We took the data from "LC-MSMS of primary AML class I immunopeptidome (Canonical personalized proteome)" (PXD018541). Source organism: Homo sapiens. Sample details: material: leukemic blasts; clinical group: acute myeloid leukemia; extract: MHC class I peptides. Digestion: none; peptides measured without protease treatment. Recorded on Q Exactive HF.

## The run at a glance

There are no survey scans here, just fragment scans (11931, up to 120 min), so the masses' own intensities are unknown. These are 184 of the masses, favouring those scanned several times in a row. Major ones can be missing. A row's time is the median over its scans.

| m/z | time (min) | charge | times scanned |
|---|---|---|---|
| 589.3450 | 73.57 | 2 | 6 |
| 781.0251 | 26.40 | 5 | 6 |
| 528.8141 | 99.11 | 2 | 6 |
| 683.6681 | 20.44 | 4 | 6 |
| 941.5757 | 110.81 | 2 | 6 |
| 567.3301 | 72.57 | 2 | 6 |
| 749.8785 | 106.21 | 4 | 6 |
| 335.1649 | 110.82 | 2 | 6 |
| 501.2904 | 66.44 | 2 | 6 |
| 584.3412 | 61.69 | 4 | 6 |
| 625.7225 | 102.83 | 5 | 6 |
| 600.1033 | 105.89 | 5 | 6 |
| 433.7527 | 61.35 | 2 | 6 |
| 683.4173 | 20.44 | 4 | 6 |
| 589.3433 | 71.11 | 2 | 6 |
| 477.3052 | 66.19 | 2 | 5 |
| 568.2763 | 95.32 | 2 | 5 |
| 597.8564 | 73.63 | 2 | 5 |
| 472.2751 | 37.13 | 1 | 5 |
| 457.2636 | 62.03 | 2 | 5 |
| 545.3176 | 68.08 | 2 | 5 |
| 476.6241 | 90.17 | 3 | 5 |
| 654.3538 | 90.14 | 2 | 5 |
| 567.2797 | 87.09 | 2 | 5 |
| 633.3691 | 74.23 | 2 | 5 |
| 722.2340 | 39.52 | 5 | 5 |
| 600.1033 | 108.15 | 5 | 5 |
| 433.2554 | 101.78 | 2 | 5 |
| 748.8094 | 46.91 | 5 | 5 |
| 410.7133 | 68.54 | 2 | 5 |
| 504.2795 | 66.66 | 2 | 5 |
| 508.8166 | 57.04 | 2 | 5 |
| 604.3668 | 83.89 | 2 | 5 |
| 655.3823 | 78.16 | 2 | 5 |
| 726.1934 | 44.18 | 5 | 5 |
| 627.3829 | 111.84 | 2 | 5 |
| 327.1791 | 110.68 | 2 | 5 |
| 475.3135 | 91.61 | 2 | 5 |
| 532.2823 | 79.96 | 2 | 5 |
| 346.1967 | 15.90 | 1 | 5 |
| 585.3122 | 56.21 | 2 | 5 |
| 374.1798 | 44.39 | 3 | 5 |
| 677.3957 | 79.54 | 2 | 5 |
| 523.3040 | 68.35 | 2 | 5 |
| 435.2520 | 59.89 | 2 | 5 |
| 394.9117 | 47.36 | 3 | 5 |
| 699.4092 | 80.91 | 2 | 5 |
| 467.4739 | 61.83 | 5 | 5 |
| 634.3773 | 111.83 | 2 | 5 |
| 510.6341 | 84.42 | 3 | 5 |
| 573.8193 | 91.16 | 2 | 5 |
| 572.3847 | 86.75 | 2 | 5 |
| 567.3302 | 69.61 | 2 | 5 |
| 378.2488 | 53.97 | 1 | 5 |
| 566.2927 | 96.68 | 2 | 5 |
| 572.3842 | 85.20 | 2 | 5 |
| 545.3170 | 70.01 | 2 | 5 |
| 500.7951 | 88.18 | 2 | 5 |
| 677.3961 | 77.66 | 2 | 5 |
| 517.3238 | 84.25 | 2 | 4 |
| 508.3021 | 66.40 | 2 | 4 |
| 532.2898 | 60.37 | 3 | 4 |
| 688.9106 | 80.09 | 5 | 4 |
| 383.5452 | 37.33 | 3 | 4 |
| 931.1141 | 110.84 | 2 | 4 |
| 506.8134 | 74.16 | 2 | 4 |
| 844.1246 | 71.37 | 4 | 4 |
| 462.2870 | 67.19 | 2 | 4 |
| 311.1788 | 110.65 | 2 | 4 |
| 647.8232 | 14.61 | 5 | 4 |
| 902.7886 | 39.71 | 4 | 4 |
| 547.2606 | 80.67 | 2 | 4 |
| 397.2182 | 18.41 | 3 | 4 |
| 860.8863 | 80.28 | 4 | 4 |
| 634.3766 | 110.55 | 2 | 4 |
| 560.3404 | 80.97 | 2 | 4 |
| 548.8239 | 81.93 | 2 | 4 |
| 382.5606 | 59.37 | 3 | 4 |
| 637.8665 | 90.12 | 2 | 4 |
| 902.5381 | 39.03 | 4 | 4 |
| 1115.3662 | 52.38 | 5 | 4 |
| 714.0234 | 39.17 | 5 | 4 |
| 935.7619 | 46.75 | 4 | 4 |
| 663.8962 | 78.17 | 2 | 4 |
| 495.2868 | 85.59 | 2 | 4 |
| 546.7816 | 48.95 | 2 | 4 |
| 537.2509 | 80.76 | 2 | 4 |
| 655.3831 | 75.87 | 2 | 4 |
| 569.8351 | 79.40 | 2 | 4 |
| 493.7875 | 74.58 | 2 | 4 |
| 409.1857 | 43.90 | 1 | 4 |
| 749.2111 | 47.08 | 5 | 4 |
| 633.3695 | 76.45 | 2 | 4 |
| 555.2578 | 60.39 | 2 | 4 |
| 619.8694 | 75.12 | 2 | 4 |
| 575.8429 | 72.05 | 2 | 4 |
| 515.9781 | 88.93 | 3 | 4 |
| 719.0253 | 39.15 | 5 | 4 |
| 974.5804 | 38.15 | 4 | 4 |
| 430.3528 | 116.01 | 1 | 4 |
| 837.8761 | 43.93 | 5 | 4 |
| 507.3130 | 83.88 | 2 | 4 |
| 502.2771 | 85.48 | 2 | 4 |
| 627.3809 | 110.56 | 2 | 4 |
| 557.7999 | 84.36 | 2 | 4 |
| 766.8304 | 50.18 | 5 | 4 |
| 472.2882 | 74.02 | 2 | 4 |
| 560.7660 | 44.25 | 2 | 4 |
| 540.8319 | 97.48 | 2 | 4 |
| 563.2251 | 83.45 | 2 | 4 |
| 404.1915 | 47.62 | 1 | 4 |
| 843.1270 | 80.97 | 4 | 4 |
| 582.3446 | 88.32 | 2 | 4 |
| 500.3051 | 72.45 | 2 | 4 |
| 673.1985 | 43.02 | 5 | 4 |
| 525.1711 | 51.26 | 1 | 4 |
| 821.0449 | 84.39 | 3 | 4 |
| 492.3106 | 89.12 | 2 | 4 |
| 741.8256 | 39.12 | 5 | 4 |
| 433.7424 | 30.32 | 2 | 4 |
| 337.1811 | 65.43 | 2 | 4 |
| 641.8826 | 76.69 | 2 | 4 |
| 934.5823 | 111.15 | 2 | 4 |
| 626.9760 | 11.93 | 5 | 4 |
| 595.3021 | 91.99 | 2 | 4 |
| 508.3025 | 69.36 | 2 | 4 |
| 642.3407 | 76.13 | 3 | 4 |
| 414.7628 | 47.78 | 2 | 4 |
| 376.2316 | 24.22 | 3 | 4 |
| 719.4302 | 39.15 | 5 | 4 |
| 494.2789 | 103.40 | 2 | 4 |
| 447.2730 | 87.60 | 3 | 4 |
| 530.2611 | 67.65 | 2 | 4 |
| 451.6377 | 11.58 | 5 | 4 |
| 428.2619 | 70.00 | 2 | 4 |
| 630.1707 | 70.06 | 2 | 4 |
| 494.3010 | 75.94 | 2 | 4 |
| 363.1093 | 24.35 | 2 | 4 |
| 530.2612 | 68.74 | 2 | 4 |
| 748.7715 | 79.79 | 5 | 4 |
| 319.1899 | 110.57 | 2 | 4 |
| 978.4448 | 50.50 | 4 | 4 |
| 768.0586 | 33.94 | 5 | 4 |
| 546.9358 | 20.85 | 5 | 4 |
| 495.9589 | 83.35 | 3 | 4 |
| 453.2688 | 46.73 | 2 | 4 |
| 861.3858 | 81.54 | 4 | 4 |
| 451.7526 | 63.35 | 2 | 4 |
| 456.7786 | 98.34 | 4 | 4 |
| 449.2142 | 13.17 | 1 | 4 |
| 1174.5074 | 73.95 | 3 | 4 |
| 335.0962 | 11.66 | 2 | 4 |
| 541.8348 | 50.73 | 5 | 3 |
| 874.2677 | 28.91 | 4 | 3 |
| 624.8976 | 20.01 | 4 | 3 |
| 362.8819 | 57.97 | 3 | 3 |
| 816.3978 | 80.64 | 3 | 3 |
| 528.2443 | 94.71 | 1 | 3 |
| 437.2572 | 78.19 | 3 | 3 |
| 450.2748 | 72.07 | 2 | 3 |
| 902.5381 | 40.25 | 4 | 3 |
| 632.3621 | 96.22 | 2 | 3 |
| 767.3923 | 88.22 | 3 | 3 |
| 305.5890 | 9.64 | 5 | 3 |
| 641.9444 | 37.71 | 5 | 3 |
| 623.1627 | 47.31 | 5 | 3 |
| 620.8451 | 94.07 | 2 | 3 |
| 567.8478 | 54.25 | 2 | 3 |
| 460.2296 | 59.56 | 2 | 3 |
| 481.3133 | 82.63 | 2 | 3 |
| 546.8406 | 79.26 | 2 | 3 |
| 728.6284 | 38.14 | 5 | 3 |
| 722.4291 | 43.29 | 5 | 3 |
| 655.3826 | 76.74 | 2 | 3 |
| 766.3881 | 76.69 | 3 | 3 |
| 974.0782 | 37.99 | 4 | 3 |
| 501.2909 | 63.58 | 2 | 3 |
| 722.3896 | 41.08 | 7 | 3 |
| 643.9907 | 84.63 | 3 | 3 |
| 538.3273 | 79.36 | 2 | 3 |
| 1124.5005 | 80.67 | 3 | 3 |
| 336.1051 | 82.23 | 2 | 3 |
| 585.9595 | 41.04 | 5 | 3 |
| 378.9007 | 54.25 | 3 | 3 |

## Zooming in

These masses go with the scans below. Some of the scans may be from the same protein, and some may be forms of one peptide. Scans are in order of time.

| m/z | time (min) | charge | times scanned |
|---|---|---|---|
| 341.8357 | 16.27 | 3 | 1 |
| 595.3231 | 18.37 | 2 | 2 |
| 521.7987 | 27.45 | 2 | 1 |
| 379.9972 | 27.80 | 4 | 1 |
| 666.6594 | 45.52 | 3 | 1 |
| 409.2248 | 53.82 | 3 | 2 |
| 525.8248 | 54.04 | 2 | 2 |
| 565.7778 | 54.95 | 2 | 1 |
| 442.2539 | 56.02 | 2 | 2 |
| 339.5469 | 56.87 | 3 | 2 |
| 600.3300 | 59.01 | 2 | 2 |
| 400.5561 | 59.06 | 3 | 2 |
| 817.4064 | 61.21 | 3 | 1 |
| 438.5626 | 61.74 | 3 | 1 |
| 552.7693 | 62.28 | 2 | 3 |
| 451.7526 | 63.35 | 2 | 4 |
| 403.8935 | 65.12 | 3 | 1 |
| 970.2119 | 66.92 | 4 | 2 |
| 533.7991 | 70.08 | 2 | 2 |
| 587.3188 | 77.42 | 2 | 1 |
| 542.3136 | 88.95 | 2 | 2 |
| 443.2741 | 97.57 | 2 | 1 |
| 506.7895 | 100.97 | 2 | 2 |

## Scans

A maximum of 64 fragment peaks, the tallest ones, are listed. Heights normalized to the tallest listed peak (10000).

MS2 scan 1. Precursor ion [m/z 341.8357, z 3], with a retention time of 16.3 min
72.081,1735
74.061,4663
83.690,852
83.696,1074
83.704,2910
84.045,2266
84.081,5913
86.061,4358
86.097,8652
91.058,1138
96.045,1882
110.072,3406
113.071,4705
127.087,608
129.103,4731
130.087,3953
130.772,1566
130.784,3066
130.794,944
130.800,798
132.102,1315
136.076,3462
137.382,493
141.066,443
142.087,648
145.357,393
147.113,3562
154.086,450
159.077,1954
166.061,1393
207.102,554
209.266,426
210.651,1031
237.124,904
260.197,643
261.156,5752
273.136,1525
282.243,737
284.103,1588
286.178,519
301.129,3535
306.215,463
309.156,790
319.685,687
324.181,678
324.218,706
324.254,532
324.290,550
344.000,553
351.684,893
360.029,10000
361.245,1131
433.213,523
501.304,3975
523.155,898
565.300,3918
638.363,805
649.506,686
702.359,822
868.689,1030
Labelled peaks:
147.113 y1 +K
74.061 y1++
260.197 y2 +L
361.245 y3 +T
565.300 y5 +GM[+15.9949]
702.359 y6 +H
351.684 y6++
433.213 y7++ +Y
159.077 b2 +GT
129.103 y1-H2O
130.087 y1-NH3
501.304 y5-CH4SO
638.363 y6-CH4SO
319.685 y6-CH4SO++
141.066 b2-H2O
84.081 K-NH3 immonium
86.097 L/I immonium
110.072 H immonium
136.076 Y immonium
Candidate: GTYHGM[+15.9949]TLK
Posterior probability: 0.99

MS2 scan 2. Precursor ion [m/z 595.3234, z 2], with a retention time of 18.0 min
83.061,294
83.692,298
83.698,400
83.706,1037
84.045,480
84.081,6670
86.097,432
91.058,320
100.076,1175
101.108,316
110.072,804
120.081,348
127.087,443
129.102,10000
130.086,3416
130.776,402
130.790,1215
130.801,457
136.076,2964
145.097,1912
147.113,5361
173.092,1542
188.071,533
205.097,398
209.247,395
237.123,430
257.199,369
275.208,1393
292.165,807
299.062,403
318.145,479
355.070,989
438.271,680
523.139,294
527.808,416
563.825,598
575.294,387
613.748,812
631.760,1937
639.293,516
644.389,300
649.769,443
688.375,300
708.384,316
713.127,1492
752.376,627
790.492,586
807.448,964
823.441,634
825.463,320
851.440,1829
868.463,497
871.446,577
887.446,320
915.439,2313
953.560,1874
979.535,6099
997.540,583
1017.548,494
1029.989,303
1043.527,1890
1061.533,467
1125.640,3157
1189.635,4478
Labelled peaks:
147.113 y1 +K
275.208 y2 +K
438.271 y3 +Y
1017.548 y7
173.092 b2 +AT
639.293 b5 +YM[+15.9949]R
752.376 b6 +I
915.439 b7 +Y
1043.527 b8 +K
129.102 y1-H2O
130.086 y1-NH3
257.199 y2-H2O
790.492 y6-CH4SO
953.560 y7-CH4SO
318.145 b3-H2O
575.294 b5-CH4SO
688.375 b6-CH4SO
851.440 b7-CH4SO
979.535 b8-CH4SO
145.097 a2
887.446 a7
1189.635 precursor
84.081 K-NH3 immonium
86.097 L/I immonium
101.108 K immonium
136.076 Y immonium
Candidate: ATYM[+15.9949]RIYKK
Posterior probability: 0.99

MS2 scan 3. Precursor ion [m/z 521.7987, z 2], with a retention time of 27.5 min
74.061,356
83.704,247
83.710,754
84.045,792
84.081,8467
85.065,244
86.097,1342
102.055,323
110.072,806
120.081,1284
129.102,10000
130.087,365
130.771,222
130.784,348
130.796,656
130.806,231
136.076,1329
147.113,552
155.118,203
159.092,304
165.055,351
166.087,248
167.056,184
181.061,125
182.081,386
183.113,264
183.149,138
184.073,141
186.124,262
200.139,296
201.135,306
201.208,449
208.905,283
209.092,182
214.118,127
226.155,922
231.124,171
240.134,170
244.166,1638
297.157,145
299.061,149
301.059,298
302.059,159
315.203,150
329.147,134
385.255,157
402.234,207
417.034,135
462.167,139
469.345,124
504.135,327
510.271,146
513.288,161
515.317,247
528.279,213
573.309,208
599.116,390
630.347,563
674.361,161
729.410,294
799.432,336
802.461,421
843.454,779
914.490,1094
Labelled peaks:
147.113 y1 +K
244.166 y2 +P
315.203 y3 +A
402.234 y4 +S
515.317 y5 +I
630.347 y6 +D
729.410 y7 +V
843.454 y8 +N
914.490 y9 +A
200.139 b2 +KA
528.279 b5 +NVD
799.432 b8 +ISA
129.102 y1-H2O
130.087 y1-NH3
226.155 y2-H2O
183.113 b2-NH3
297.157 b3-NH3
510.271 b5-H2O
513.288 precursor-NH3++
329.147 int NVD
84.081 K-NH3 immonium
86.097 L/I immonium
Candidate: KANVDISAPK
Posterior probability: 0.99

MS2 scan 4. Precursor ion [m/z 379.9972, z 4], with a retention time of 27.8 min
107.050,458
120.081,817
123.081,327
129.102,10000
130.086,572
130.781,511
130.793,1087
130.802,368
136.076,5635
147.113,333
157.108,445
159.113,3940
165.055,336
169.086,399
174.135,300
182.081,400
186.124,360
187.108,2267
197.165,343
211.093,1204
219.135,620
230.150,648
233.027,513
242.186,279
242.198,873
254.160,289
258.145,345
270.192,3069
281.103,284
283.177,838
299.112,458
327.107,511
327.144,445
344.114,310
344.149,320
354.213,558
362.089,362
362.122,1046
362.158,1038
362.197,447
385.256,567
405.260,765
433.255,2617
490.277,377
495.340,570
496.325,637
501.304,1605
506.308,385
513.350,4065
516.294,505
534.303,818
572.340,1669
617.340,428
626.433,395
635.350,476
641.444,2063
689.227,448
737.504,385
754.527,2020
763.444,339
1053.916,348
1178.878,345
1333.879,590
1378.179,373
Labelled peaks:
147.113 y1 +K
513.350 y4 +PRL
641.444 y5 +K
754.527 y6 +I
270.192 b2 +RI
433.255 b3 +Y
534.303 b4 +T
635.350 b5 +T
763.444 b6 +K
129.102 y1-H2O
130.086 y1-NH3
242.186 y2-H2O
495.340 y4-H2O
496.325 y4-NH3
737.504 y6-NH3
516.294 b4-H2O
617.340 b5-H2O
242.198 a2
405.260 a3
506.308 a4
136.076 Y immonium
Candidate: RIYTTKIKPRLK
Posterior probability: 0.99

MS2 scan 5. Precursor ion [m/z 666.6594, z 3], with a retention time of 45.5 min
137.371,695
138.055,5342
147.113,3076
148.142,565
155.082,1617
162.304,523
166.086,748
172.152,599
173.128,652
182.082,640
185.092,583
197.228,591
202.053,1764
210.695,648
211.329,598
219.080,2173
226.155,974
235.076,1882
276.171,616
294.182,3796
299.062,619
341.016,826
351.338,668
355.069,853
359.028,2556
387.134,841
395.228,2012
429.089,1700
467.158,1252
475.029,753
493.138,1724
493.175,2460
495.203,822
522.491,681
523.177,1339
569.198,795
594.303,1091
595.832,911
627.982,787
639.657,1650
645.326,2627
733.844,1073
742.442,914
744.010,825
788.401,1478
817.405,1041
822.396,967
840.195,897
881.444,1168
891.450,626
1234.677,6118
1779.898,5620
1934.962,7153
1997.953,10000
Labelled peaks:
147.113 y1 +K
294.182 y2 +F
395.228 y3 +T
788.401 y15++
1779.898 y17 +FG
219.080 b2 +AM[+15.9949]
733.844 b15++
276.171 y2-H2O
881.444 y17-H2O++
155.082 b2-CH4SO
645.326 precursor-CH4SO+++
1997.953 precursor
Candidate: AM[+15.9949]FGPKGFGRGGAESHTFK
Posterior probability: 0.90

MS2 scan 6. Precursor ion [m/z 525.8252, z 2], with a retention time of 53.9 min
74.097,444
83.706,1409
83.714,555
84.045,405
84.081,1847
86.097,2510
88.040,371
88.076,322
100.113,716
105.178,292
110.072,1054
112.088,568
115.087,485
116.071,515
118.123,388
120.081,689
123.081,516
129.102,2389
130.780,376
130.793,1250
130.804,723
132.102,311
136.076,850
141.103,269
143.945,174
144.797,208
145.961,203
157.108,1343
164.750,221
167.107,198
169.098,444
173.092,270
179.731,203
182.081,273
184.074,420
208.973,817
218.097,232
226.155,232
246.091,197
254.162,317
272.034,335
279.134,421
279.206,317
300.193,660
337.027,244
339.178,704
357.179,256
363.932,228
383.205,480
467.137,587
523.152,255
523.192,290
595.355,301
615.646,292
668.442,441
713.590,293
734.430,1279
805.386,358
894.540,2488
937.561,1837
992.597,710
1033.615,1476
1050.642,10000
Labelled peaks:
132.102 y1 +L
300.193 y3 +PA
668.442 y6 +LVR
894.540 y8 +PE
254.162 b2 +RP
383.205 b3 +E
595.355 b5 +LV
734.430 b6-NH3
1050.642 precursor
84.045 E-H2O immonium
86.097 L/I immonium
112.088 R-NH3 immonium
Candidate: RPELVRPAL
Posterior probability: 0.99

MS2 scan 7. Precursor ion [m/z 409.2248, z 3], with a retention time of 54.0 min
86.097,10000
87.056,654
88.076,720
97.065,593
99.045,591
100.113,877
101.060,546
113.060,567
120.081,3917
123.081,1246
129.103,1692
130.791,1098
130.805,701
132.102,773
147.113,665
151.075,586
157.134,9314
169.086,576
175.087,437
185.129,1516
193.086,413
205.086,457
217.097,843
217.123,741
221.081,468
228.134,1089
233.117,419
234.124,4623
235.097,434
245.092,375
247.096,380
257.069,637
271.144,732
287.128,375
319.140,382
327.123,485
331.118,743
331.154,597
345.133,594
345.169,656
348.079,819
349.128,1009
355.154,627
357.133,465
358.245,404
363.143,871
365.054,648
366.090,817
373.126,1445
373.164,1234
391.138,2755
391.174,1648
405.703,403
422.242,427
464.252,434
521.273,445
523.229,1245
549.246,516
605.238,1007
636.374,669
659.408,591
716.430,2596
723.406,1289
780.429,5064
Labelled peaks:
147.113 y1 +K
422.242 y3 +M[+15.9949]K
636.374 y5 +TL
723.406 y6 +S
780.429 y7 +G
464.252 y8++ +F
521.273 y9++ +N
185.129 b2 +AL
129.103 y1-H2O
358.245 y3-CH4SO
659.408 y6-CH4SO
716.430 y7-CH4SO
157.134 a2
228.134 int LN
319.140 int NFG
86.097 L/I immonium
87.056 N immonium
120.081 F immonium
Candidate: ALNFGSTLM[+15.9949]KK
Posterior probability: 0.99

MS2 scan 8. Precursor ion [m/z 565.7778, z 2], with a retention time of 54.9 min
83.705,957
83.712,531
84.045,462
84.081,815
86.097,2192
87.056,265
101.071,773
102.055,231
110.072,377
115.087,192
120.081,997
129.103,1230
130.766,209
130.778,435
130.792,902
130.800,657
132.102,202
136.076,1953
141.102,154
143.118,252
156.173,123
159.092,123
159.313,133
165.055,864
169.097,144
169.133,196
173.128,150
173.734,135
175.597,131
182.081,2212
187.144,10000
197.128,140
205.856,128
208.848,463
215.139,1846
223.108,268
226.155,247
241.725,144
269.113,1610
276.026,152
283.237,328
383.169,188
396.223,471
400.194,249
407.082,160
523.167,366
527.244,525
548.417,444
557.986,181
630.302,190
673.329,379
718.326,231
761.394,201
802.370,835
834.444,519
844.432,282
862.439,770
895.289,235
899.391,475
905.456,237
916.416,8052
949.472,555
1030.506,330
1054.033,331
Labelled peaks:
182.081 y1 +Y
269.113 y2 +S
673.329 y5 +RFT
802.370 y6 +E
916.416 y7 +N
215.139 b2 +TL
761.394 b6
862.439 b7 +T
949.472 b8 +S
899.391 y7-NH3
197.128 b2-H2O
844.432 b7-H2O
187.144 a2
834.444 a7
400.194 int NER
84.045 E-H2O immonium
86.097 L/I immonium
87.056 N immonium
102.055 E immonium
120.081 F immonium
136.076 Y immonium
Candidate: TLNERFTSY
Posterior probability: 0.99

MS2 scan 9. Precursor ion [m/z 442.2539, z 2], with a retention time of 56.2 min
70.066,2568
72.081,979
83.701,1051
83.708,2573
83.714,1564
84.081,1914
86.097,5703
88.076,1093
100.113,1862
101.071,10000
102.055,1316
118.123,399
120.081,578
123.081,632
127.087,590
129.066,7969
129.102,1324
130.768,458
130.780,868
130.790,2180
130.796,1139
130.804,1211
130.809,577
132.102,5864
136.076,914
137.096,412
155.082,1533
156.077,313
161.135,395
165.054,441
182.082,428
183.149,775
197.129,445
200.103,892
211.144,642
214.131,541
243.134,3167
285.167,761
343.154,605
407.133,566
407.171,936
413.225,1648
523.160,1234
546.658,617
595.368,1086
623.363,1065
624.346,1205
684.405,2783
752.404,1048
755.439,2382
Labelled peaks:
132.102 y1 +L
684.405 y6
755.439 y7 +A
129.066 b2 +GA
200.103 b3 +A
413.225 b5 +GR
623.363 b7 +PL
752.404 b8 +E
243.134 y2-H2O
101.071 a2
595.368 a7
183.149 int PL-CO
211.144 int PL
214.131 int GR
285.167 int AGR
70.066 P immonium
86.097 L/I immonium
102.055 E immonium
Candidate: GAAGRPLEL
Posterior probability: 0.99

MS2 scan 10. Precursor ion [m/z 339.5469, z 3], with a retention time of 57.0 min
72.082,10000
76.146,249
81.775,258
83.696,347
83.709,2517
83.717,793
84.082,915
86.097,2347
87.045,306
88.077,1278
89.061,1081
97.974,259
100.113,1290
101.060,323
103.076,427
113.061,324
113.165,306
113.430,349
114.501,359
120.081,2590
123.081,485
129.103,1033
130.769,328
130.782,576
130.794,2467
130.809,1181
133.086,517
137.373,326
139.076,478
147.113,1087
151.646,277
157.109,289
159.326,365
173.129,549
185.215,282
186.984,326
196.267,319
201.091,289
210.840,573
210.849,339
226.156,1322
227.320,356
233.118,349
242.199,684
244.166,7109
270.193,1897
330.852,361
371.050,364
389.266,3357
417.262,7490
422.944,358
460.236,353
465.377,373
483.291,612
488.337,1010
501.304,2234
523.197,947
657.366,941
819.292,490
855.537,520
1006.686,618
Labelled peaks:
147.113 y1 +K
244.166 y2 +P
501.304 y5 +GSI
270.193 b2 +RL
417.262 b3 +F
129.103 y1-H2O
226.156 y2-H2O
483.291 y5-H2O
242.199 a2
389.266 a3
72.082 V immonium
84.082 K-NH3 immonium
86.097 L/I immonium
120.081 F immonium
Candidate: RLFVGSIPK
Posterior probability: 0.99

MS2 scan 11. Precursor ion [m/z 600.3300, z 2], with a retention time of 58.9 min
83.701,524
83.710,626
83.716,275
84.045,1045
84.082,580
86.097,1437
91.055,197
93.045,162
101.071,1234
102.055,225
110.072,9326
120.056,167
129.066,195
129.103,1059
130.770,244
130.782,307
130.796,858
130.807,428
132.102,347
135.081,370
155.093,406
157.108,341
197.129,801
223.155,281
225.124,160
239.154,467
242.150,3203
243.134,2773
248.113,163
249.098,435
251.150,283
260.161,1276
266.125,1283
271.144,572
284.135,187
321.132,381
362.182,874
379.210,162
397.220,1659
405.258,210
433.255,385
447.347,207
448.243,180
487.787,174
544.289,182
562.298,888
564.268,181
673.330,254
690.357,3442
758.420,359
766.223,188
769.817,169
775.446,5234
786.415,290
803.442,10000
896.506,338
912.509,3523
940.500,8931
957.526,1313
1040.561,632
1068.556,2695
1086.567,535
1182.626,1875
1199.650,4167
Labelled peaks:
132.102 y1 +L
260.161 y2 +Q
397.220 y3 +H
433.255 b3 +RYL
562.298 b4 +E
690.357 b5 +Q
803.442 b6 +L
940.500 b7 +H
1068.556 b8 +Q
242.150 y2-H2O
243.134 y2-NH3
379.210 y3-H2O
544.289 b4-H2O
673.330 b5-NH3
786.415 b6-NH3
405.258 a3
775.446 a6
912.509 a7
1040.561 a8
1199.650 precursor
223.155 int LH-CO
251.150 int LH
266.125 int HQ
84.045 E-H2O immonium
86.097 L/I immonium
101.071 Q immonium
102.055 E immonium
110.072 H immonium
Candidate: RYLEQLHQL
Posterior probability: 0.99

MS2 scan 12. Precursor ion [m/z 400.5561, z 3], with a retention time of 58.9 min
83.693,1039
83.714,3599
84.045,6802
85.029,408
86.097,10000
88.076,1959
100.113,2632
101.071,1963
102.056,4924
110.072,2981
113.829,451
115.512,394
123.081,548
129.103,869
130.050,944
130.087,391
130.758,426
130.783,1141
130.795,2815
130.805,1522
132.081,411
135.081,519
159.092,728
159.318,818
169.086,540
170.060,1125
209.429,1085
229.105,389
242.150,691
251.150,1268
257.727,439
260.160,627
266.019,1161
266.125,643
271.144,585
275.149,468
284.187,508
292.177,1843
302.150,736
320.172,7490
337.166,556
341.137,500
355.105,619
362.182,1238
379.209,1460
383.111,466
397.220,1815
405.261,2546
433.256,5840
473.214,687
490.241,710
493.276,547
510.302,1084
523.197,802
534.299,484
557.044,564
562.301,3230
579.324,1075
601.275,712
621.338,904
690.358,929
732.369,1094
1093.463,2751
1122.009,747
Same neutral mass as scan 11, in a different charge state and at about the same time. Recurring here: scan 11's b3, b4, b5, y2 and y3.
Labelled peaks:
260.160 y2 +QL
397.220 y3 +H
510.302 y4 +L
320.172 b2 +RY
433.256 b3 +L
562.301 b4 +E
690.358 b5 +Q
242.150 y2-H2O
379.209 y3-H2O
493.276 y4-NH3
621.338 y5-NH3
337.166 b5-NH3++
292.177 a2
405.261 a3
251.150 int LH
266.125 int HQ
84.045 E-H2O immonium
86.097 L/I immonium
101.071 Q immonium
102.056 E immonium
110.072 H immonium
Candidate: RYLEQLHQL
Posterior probability: 0.99

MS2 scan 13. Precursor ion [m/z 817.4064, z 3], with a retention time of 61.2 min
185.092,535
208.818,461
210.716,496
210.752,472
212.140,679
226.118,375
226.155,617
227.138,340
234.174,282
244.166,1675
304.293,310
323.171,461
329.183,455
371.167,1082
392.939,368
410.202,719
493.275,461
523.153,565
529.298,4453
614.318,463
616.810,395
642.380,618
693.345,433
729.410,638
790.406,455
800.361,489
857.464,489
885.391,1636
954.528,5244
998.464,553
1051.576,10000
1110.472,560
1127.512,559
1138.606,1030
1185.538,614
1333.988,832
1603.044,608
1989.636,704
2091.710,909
Labelled peaks:
244.166 y2 +PK
529.298 y5 +PST
642.380 y6 +L
729.410 y7 +S
857.464 y8 +Q
954.528 y9 +P
1051.576 y10 +P
1138.606 y11 +S
329.183 b4
885.391 b9
998.464 b10 +L
1127.512 b11 +E
226.155 y2-H2O
227.138 y2-NH3
185.092 int SP
226.118 int PQ
323.171 int PPQ
410.202 int QSPP
Candidate: TGLGPDTQDLEGQSPPQSLPSTPK
Posterior probability: 0.99

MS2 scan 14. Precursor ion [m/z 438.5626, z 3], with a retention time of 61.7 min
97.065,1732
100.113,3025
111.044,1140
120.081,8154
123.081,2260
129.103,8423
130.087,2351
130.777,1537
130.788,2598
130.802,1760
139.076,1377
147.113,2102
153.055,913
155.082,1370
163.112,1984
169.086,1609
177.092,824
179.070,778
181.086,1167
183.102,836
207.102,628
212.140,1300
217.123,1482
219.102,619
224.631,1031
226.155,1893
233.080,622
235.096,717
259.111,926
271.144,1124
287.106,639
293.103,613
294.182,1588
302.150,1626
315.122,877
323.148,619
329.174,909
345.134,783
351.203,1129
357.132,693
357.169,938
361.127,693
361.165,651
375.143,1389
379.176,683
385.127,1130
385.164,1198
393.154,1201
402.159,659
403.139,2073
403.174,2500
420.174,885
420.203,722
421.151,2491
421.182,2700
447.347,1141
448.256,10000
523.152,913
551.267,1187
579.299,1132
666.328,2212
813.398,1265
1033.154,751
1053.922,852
Labelled peaks:
147.113 y1 +K
294.182 y2 +F
351.203 y3 +G
448.256 y4 +P
224.631 y4++
579.299 y5 +M
666.328 y6 +S
813.398 y7 +F
129.103 y1-H2O
130.087 y1-NH3
212.140 b2-CH4SO
259.111 b2-NH3
302.150 int PGF
120.081 F immonium
Candidate: KM[+15.9949]PKFSMPGFK
Posterior probability: 0.99

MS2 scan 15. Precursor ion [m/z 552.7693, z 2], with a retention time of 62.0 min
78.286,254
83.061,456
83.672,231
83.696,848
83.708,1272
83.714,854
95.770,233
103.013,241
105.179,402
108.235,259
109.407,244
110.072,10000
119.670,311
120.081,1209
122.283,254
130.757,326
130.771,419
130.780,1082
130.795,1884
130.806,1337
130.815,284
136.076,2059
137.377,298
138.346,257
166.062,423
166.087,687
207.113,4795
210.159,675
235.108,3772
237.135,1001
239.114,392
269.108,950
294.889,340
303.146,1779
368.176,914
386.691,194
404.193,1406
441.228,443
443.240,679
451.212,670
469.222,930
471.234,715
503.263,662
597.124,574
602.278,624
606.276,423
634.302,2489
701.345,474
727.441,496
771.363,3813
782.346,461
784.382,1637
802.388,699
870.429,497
Labelled peaks:
166.087 y1 +F
303.146 y2 +H
404.193 y3 +T
503.263 y4 +V
634.302 y5 +M
771.363 y6 +H
870.429 y7 +V
235.108 b2 +AY
471.234 b4 +VH
602.278 b5 +M
701.345 b6 +V
802.388 b7 +T
784.382 b7-H2O
207.113 a2
443.240 a4
237.135 int VH
239.114 int TH
269.108 int HM
368.176 int VHM
469.222 int HMVT
110.072 H immonium
120.081 F immonium
136.076 Y immonium
Candidate: AYVHMVTHF
Posterior probability: 0.99

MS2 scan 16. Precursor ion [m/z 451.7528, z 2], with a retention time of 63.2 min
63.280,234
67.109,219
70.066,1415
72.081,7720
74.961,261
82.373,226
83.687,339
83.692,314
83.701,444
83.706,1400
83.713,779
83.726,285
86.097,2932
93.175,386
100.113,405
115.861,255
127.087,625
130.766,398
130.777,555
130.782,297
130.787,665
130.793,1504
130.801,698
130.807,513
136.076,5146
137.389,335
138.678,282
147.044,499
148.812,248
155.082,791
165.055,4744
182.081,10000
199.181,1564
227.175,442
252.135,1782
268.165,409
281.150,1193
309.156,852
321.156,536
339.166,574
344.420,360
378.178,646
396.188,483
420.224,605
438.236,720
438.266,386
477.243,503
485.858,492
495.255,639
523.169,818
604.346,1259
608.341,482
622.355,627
Labelled peaks:
182.081 y1 +Y
281.150 y2 +V
155.082 b2 +GP
268.165 b3 +I
438.266 b5 +LG
622.355 b7 +SP
604.346 b7-H2O
127.087 a2
199.181 int IL-CO
227.175 int IL
70.066 P immonium
72.081 V immonium
86.097 L/I immonium
136.076 Y immonium
Candidate: GPILGSPVY
Posterior probability: 0.70
Also possible: something else, probability 0.30

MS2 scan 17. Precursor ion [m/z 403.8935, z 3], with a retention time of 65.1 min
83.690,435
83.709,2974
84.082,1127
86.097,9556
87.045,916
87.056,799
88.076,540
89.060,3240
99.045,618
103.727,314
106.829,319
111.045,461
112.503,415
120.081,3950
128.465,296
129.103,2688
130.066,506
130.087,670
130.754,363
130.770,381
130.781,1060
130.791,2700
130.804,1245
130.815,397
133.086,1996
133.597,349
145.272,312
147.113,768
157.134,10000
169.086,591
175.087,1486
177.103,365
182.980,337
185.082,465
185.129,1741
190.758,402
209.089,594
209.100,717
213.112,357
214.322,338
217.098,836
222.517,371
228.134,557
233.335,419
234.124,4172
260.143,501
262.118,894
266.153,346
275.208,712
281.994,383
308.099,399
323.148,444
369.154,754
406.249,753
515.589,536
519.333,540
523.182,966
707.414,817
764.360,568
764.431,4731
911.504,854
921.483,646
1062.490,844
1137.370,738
Relative to scan 7, this peptide measures about 15.99 Da lighter. Shared peaks include that scan's b2 and y1. Shifted by that mass: that scan's y3 to 406.249, y6 to 707.414, y7 to 764.431.
Labelled peaks:
147.113 y1 +K
275.208 y2 +K
406.249 y3 +M
519.333 y4 +L
707.414 y6 +ST
764.431 y7 +G
911.504 y8 +F
185.129 b2 +AL
129.103 y1-H2O
130.087 y1-NH3
157.134 a2
228.134 int LN
234.124 int NF-CO
260.143 int MK
262.118 int NF
84.082 K-NH3 immonium
86.097 L/I immonium
87.056 N immonium
120.081 F immonium
Candidate: ALNFGSTLMKK
Posterior probability: 0.99

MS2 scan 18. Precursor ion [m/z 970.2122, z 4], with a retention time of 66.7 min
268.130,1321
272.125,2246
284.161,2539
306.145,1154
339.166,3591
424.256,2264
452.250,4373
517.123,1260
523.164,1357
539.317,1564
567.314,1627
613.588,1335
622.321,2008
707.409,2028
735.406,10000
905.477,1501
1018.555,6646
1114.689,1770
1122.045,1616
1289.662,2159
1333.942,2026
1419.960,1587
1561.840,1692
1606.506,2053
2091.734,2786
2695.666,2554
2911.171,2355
Labelled peaks: no assignments
Candidate: no confident match

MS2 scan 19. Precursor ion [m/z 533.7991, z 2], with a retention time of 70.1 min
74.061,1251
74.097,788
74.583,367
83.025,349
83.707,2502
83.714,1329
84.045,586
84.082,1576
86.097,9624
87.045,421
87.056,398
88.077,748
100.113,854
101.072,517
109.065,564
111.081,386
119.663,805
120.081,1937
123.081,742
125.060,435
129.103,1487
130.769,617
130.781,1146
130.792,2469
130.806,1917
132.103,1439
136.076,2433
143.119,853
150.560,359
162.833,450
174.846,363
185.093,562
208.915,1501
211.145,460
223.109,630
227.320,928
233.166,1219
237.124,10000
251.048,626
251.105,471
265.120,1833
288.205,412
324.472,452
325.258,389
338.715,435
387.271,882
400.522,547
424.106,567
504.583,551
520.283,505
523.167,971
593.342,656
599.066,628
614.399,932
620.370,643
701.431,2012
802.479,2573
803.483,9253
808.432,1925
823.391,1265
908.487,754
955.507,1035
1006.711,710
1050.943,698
Labelled peaks:
132.103 y1 +L
288.205 y2 +R
387.271 y3 +V
614.399 y5 +NL
701.431 y6 +S
802.479 y7 +T
265.120 b2 +TY
74.061 a1
237.124 a2
86.097 L/I immonium
87.056 N immonium
136.076 Y immonium
Candidate: TYTSNLVRL
Posterior probability: 0.99

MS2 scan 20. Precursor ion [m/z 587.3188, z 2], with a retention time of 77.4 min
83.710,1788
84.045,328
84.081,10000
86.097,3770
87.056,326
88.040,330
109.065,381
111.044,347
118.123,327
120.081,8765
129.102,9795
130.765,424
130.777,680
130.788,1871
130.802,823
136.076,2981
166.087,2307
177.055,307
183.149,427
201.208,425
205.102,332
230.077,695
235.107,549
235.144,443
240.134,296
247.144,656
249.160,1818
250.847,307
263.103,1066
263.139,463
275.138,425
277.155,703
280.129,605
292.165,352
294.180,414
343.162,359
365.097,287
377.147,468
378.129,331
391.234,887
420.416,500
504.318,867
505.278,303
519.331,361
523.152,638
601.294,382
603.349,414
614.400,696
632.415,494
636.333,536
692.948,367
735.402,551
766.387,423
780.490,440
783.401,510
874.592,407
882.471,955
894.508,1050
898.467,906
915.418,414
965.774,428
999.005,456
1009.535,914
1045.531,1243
Labelled peaks:
166.087 y1 +F
280.129 y2 +N
783.401 y6
882.471 y7 +V
1045.531 y8 +Y
292.165 b2 +KY
391.234 b3 +V
519.331 b4 +K
632.415 b5 +I
894.508 b7 +FD
263.103 y2-NH3
377.147 y3-H2O
378.129 y3-NH3
275.138 b2-NH3
614.400 b5-H2O
504.318 int YVKI
84.081 K-NH3 immonium
86.097 L/I immonium
87.056 N immonium
88.040 D immonium
120.081 F immonium
136.076 Y immonium
Candidate: KYVKIFDNF
Posterior probability: 0.99
Further peaks fit a co-eluting peptide: IYYVDVQKF (2+, m/z 587.81): b2 277.155, y2 294.180, y5 636.333, y6 735.402, y7 898.467, b8 1009.535

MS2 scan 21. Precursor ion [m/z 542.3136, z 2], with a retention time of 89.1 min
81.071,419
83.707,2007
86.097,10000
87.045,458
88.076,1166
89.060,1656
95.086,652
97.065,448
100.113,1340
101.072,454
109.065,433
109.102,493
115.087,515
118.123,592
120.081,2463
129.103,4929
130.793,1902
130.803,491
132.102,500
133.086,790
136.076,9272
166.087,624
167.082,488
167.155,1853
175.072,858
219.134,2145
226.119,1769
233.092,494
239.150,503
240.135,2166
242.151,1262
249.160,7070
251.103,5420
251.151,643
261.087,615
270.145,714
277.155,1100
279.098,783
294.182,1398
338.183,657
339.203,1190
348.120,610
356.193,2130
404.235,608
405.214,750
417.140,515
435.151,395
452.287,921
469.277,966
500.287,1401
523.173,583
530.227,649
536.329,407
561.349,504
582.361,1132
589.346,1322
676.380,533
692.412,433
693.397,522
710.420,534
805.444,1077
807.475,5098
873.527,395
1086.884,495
Labelled peaks:
132.102 y1 +L
469.277 y4 +SHL
582.361 y5 +I
710.420 y6 +Q
807.475 y7 +P
277.155 b2 +YL
692.412 y6-H2O
693.397 y6-NH3
356.193 b3-H2O
249.160 a2
226.119 int PQ
242.151 int QI
251.151 int HL
338.183 int ISH
339.203 int LPQ
452.287 int LPQI
676.380 int PQISHL
86.097 L/I immonium
101.072 Q immonium
136.076 Y immonium
Candidate: YLPQISHLL
Posterior probability: 0.99

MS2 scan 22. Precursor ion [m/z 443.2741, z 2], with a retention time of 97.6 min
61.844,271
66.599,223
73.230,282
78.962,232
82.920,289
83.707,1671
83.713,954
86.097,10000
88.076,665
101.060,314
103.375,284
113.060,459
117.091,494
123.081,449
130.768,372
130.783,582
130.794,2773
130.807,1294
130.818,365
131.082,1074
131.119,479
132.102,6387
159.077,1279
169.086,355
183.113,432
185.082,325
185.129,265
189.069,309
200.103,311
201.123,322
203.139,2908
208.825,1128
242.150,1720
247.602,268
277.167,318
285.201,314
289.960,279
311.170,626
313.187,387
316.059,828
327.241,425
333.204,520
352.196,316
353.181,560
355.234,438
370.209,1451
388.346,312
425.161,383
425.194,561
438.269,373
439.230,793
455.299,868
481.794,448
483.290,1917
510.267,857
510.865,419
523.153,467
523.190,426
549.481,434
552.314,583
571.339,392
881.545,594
Labelled peaks:
132.102 y1 +L
203.139 y2 +A
242.150 b2 +IQ
313.187 b3 +A
370.209 b4 +G
483.290 b5 +L
185.129 y2-H2O
352.196 b4-H2O
353.181 b4-NH3
455.299 a5
131.082 int SA-CO
159.077 int SA
183.113 int LS-H2O
200.103 int QA
201.123 int LS
355.234 int AGLL
86.097 L/I immonium
Candidate: IQAGLLSAL
Posterior probability: 0.90

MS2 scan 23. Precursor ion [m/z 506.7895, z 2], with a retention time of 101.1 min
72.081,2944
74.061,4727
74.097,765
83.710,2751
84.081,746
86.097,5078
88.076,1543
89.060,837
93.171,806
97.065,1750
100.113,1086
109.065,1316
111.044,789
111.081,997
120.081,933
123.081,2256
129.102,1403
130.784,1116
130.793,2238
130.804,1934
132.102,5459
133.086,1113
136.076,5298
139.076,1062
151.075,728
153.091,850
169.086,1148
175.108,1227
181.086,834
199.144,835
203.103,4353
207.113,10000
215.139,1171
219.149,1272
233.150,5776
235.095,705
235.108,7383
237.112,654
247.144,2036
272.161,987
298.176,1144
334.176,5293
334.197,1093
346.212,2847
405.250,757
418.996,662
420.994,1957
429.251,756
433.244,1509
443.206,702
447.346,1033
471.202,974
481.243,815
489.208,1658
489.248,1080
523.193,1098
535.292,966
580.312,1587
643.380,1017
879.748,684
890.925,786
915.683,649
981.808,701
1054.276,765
Labelled peaks:
132.102 y1 +L
233.150 y2 +T
334.197 y3 +T
235.108 b2 +AY
334.176 b3 +V
433.244 b4 +V
580.312 b5 +F
215.139 y2-H2O
207.113 a2
405.250 a4
175.108 int TT-CO
199.144 int VV
203.103 int TT
219.149 int VF-CO
247.144 int VF
346.212 int VVF
72.081 V immonium
74.061 T immonium
86.097 L/I immonium
120.081 F immonium
136.076 Y immonium
Candidate: AYVVFVTTL
Posterior probability: 0.99

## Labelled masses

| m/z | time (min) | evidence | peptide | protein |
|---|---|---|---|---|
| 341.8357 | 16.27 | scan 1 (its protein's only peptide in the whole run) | GTYHGM[+15.9949]TLK | CDC73 (rests on one peptide) |
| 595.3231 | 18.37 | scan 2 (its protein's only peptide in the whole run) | ATYM[+15.9949]RIYKK | RPL21 (rests on one peptide) |
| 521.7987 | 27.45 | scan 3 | KANVDISAPK | AHNAK |
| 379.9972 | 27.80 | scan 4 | RIYTTKIKPRLK | AHNAK |
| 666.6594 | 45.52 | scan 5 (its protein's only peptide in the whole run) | AM[+15.9949]FGPKGFGRGGAESHTFK | CRIP1 (rests on one peptide) |
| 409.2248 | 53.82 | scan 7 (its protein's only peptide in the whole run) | ALNFGSTLM[+15.9949]KK | SLC39A11 (rests on one peptide) |
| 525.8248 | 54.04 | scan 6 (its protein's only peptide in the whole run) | RPELVRPAL | AKR1C1 (or a close relative) (rests on one peptide) |
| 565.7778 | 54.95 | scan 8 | TLNERFTSY | BCLAF1 |
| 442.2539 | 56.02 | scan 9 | GAAGRPLEL | TMPO |
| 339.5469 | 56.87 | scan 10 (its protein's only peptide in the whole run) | RLFVGSIPK | HNRNPR (or a close relative) (rests on one peptide) |
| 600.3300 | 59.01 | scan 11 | RYLEQLHQL | STAT3 |
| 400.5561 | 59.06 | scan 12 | RYLEQLHQL | STAT3 |
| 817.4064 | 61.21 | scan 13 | TGLGPDTQDLEGQSPPQSLPSTPK | PBXIP1 |
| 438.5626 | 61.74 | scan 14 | KM[+15.9949]PKFSMPGFK | AHNAK |
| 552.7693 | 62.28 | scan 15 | AYVHMVTHF | TMBIM6 |
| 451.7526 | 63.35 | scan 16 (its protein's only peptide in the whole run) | GPILGSPVY (uncertain) | NUP155, if the peptide is right (rests on one peptide) |
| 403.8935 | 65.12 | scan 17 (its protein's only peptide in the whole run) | ALNFGSTLMKK | SLC39A11 (rests on one peptide) |
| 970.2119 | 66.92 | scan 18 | not assigned | - |
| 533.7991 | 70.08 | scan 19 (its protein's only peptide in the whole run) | TYTSNLVRL | DNAJC16 (rests on one peptide) |
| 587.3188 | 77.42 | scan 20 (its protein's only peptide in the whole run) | KYVKIFDNF | ZNF195 (rests on one peptide) |
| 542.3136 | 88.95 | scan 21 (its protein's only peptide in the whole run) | YLPQISHLL | ADCK1 (rests on one peptide) |
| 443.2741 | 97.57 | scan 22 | IQAGLLSAL | TMBIM6 |
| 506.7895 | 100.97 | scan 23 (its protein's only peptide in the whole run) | AYVVFVTTL | HEATR5B (rests on one peptide) |

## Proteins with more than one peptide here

- Scans 3, 4 and 14: 3 peptides of Neuroblast differentiation-associated protein AHNAK (AHNAK, Q09666). These scans cover residues 123-134, 881-891 and 1024-1033 of its 5890 residues.
- Scans 15 and 22: 2 peptides of Bax inhibitor 1 (TMBIM6, P55061). These scans cover residues 45-62 of its 237 residues.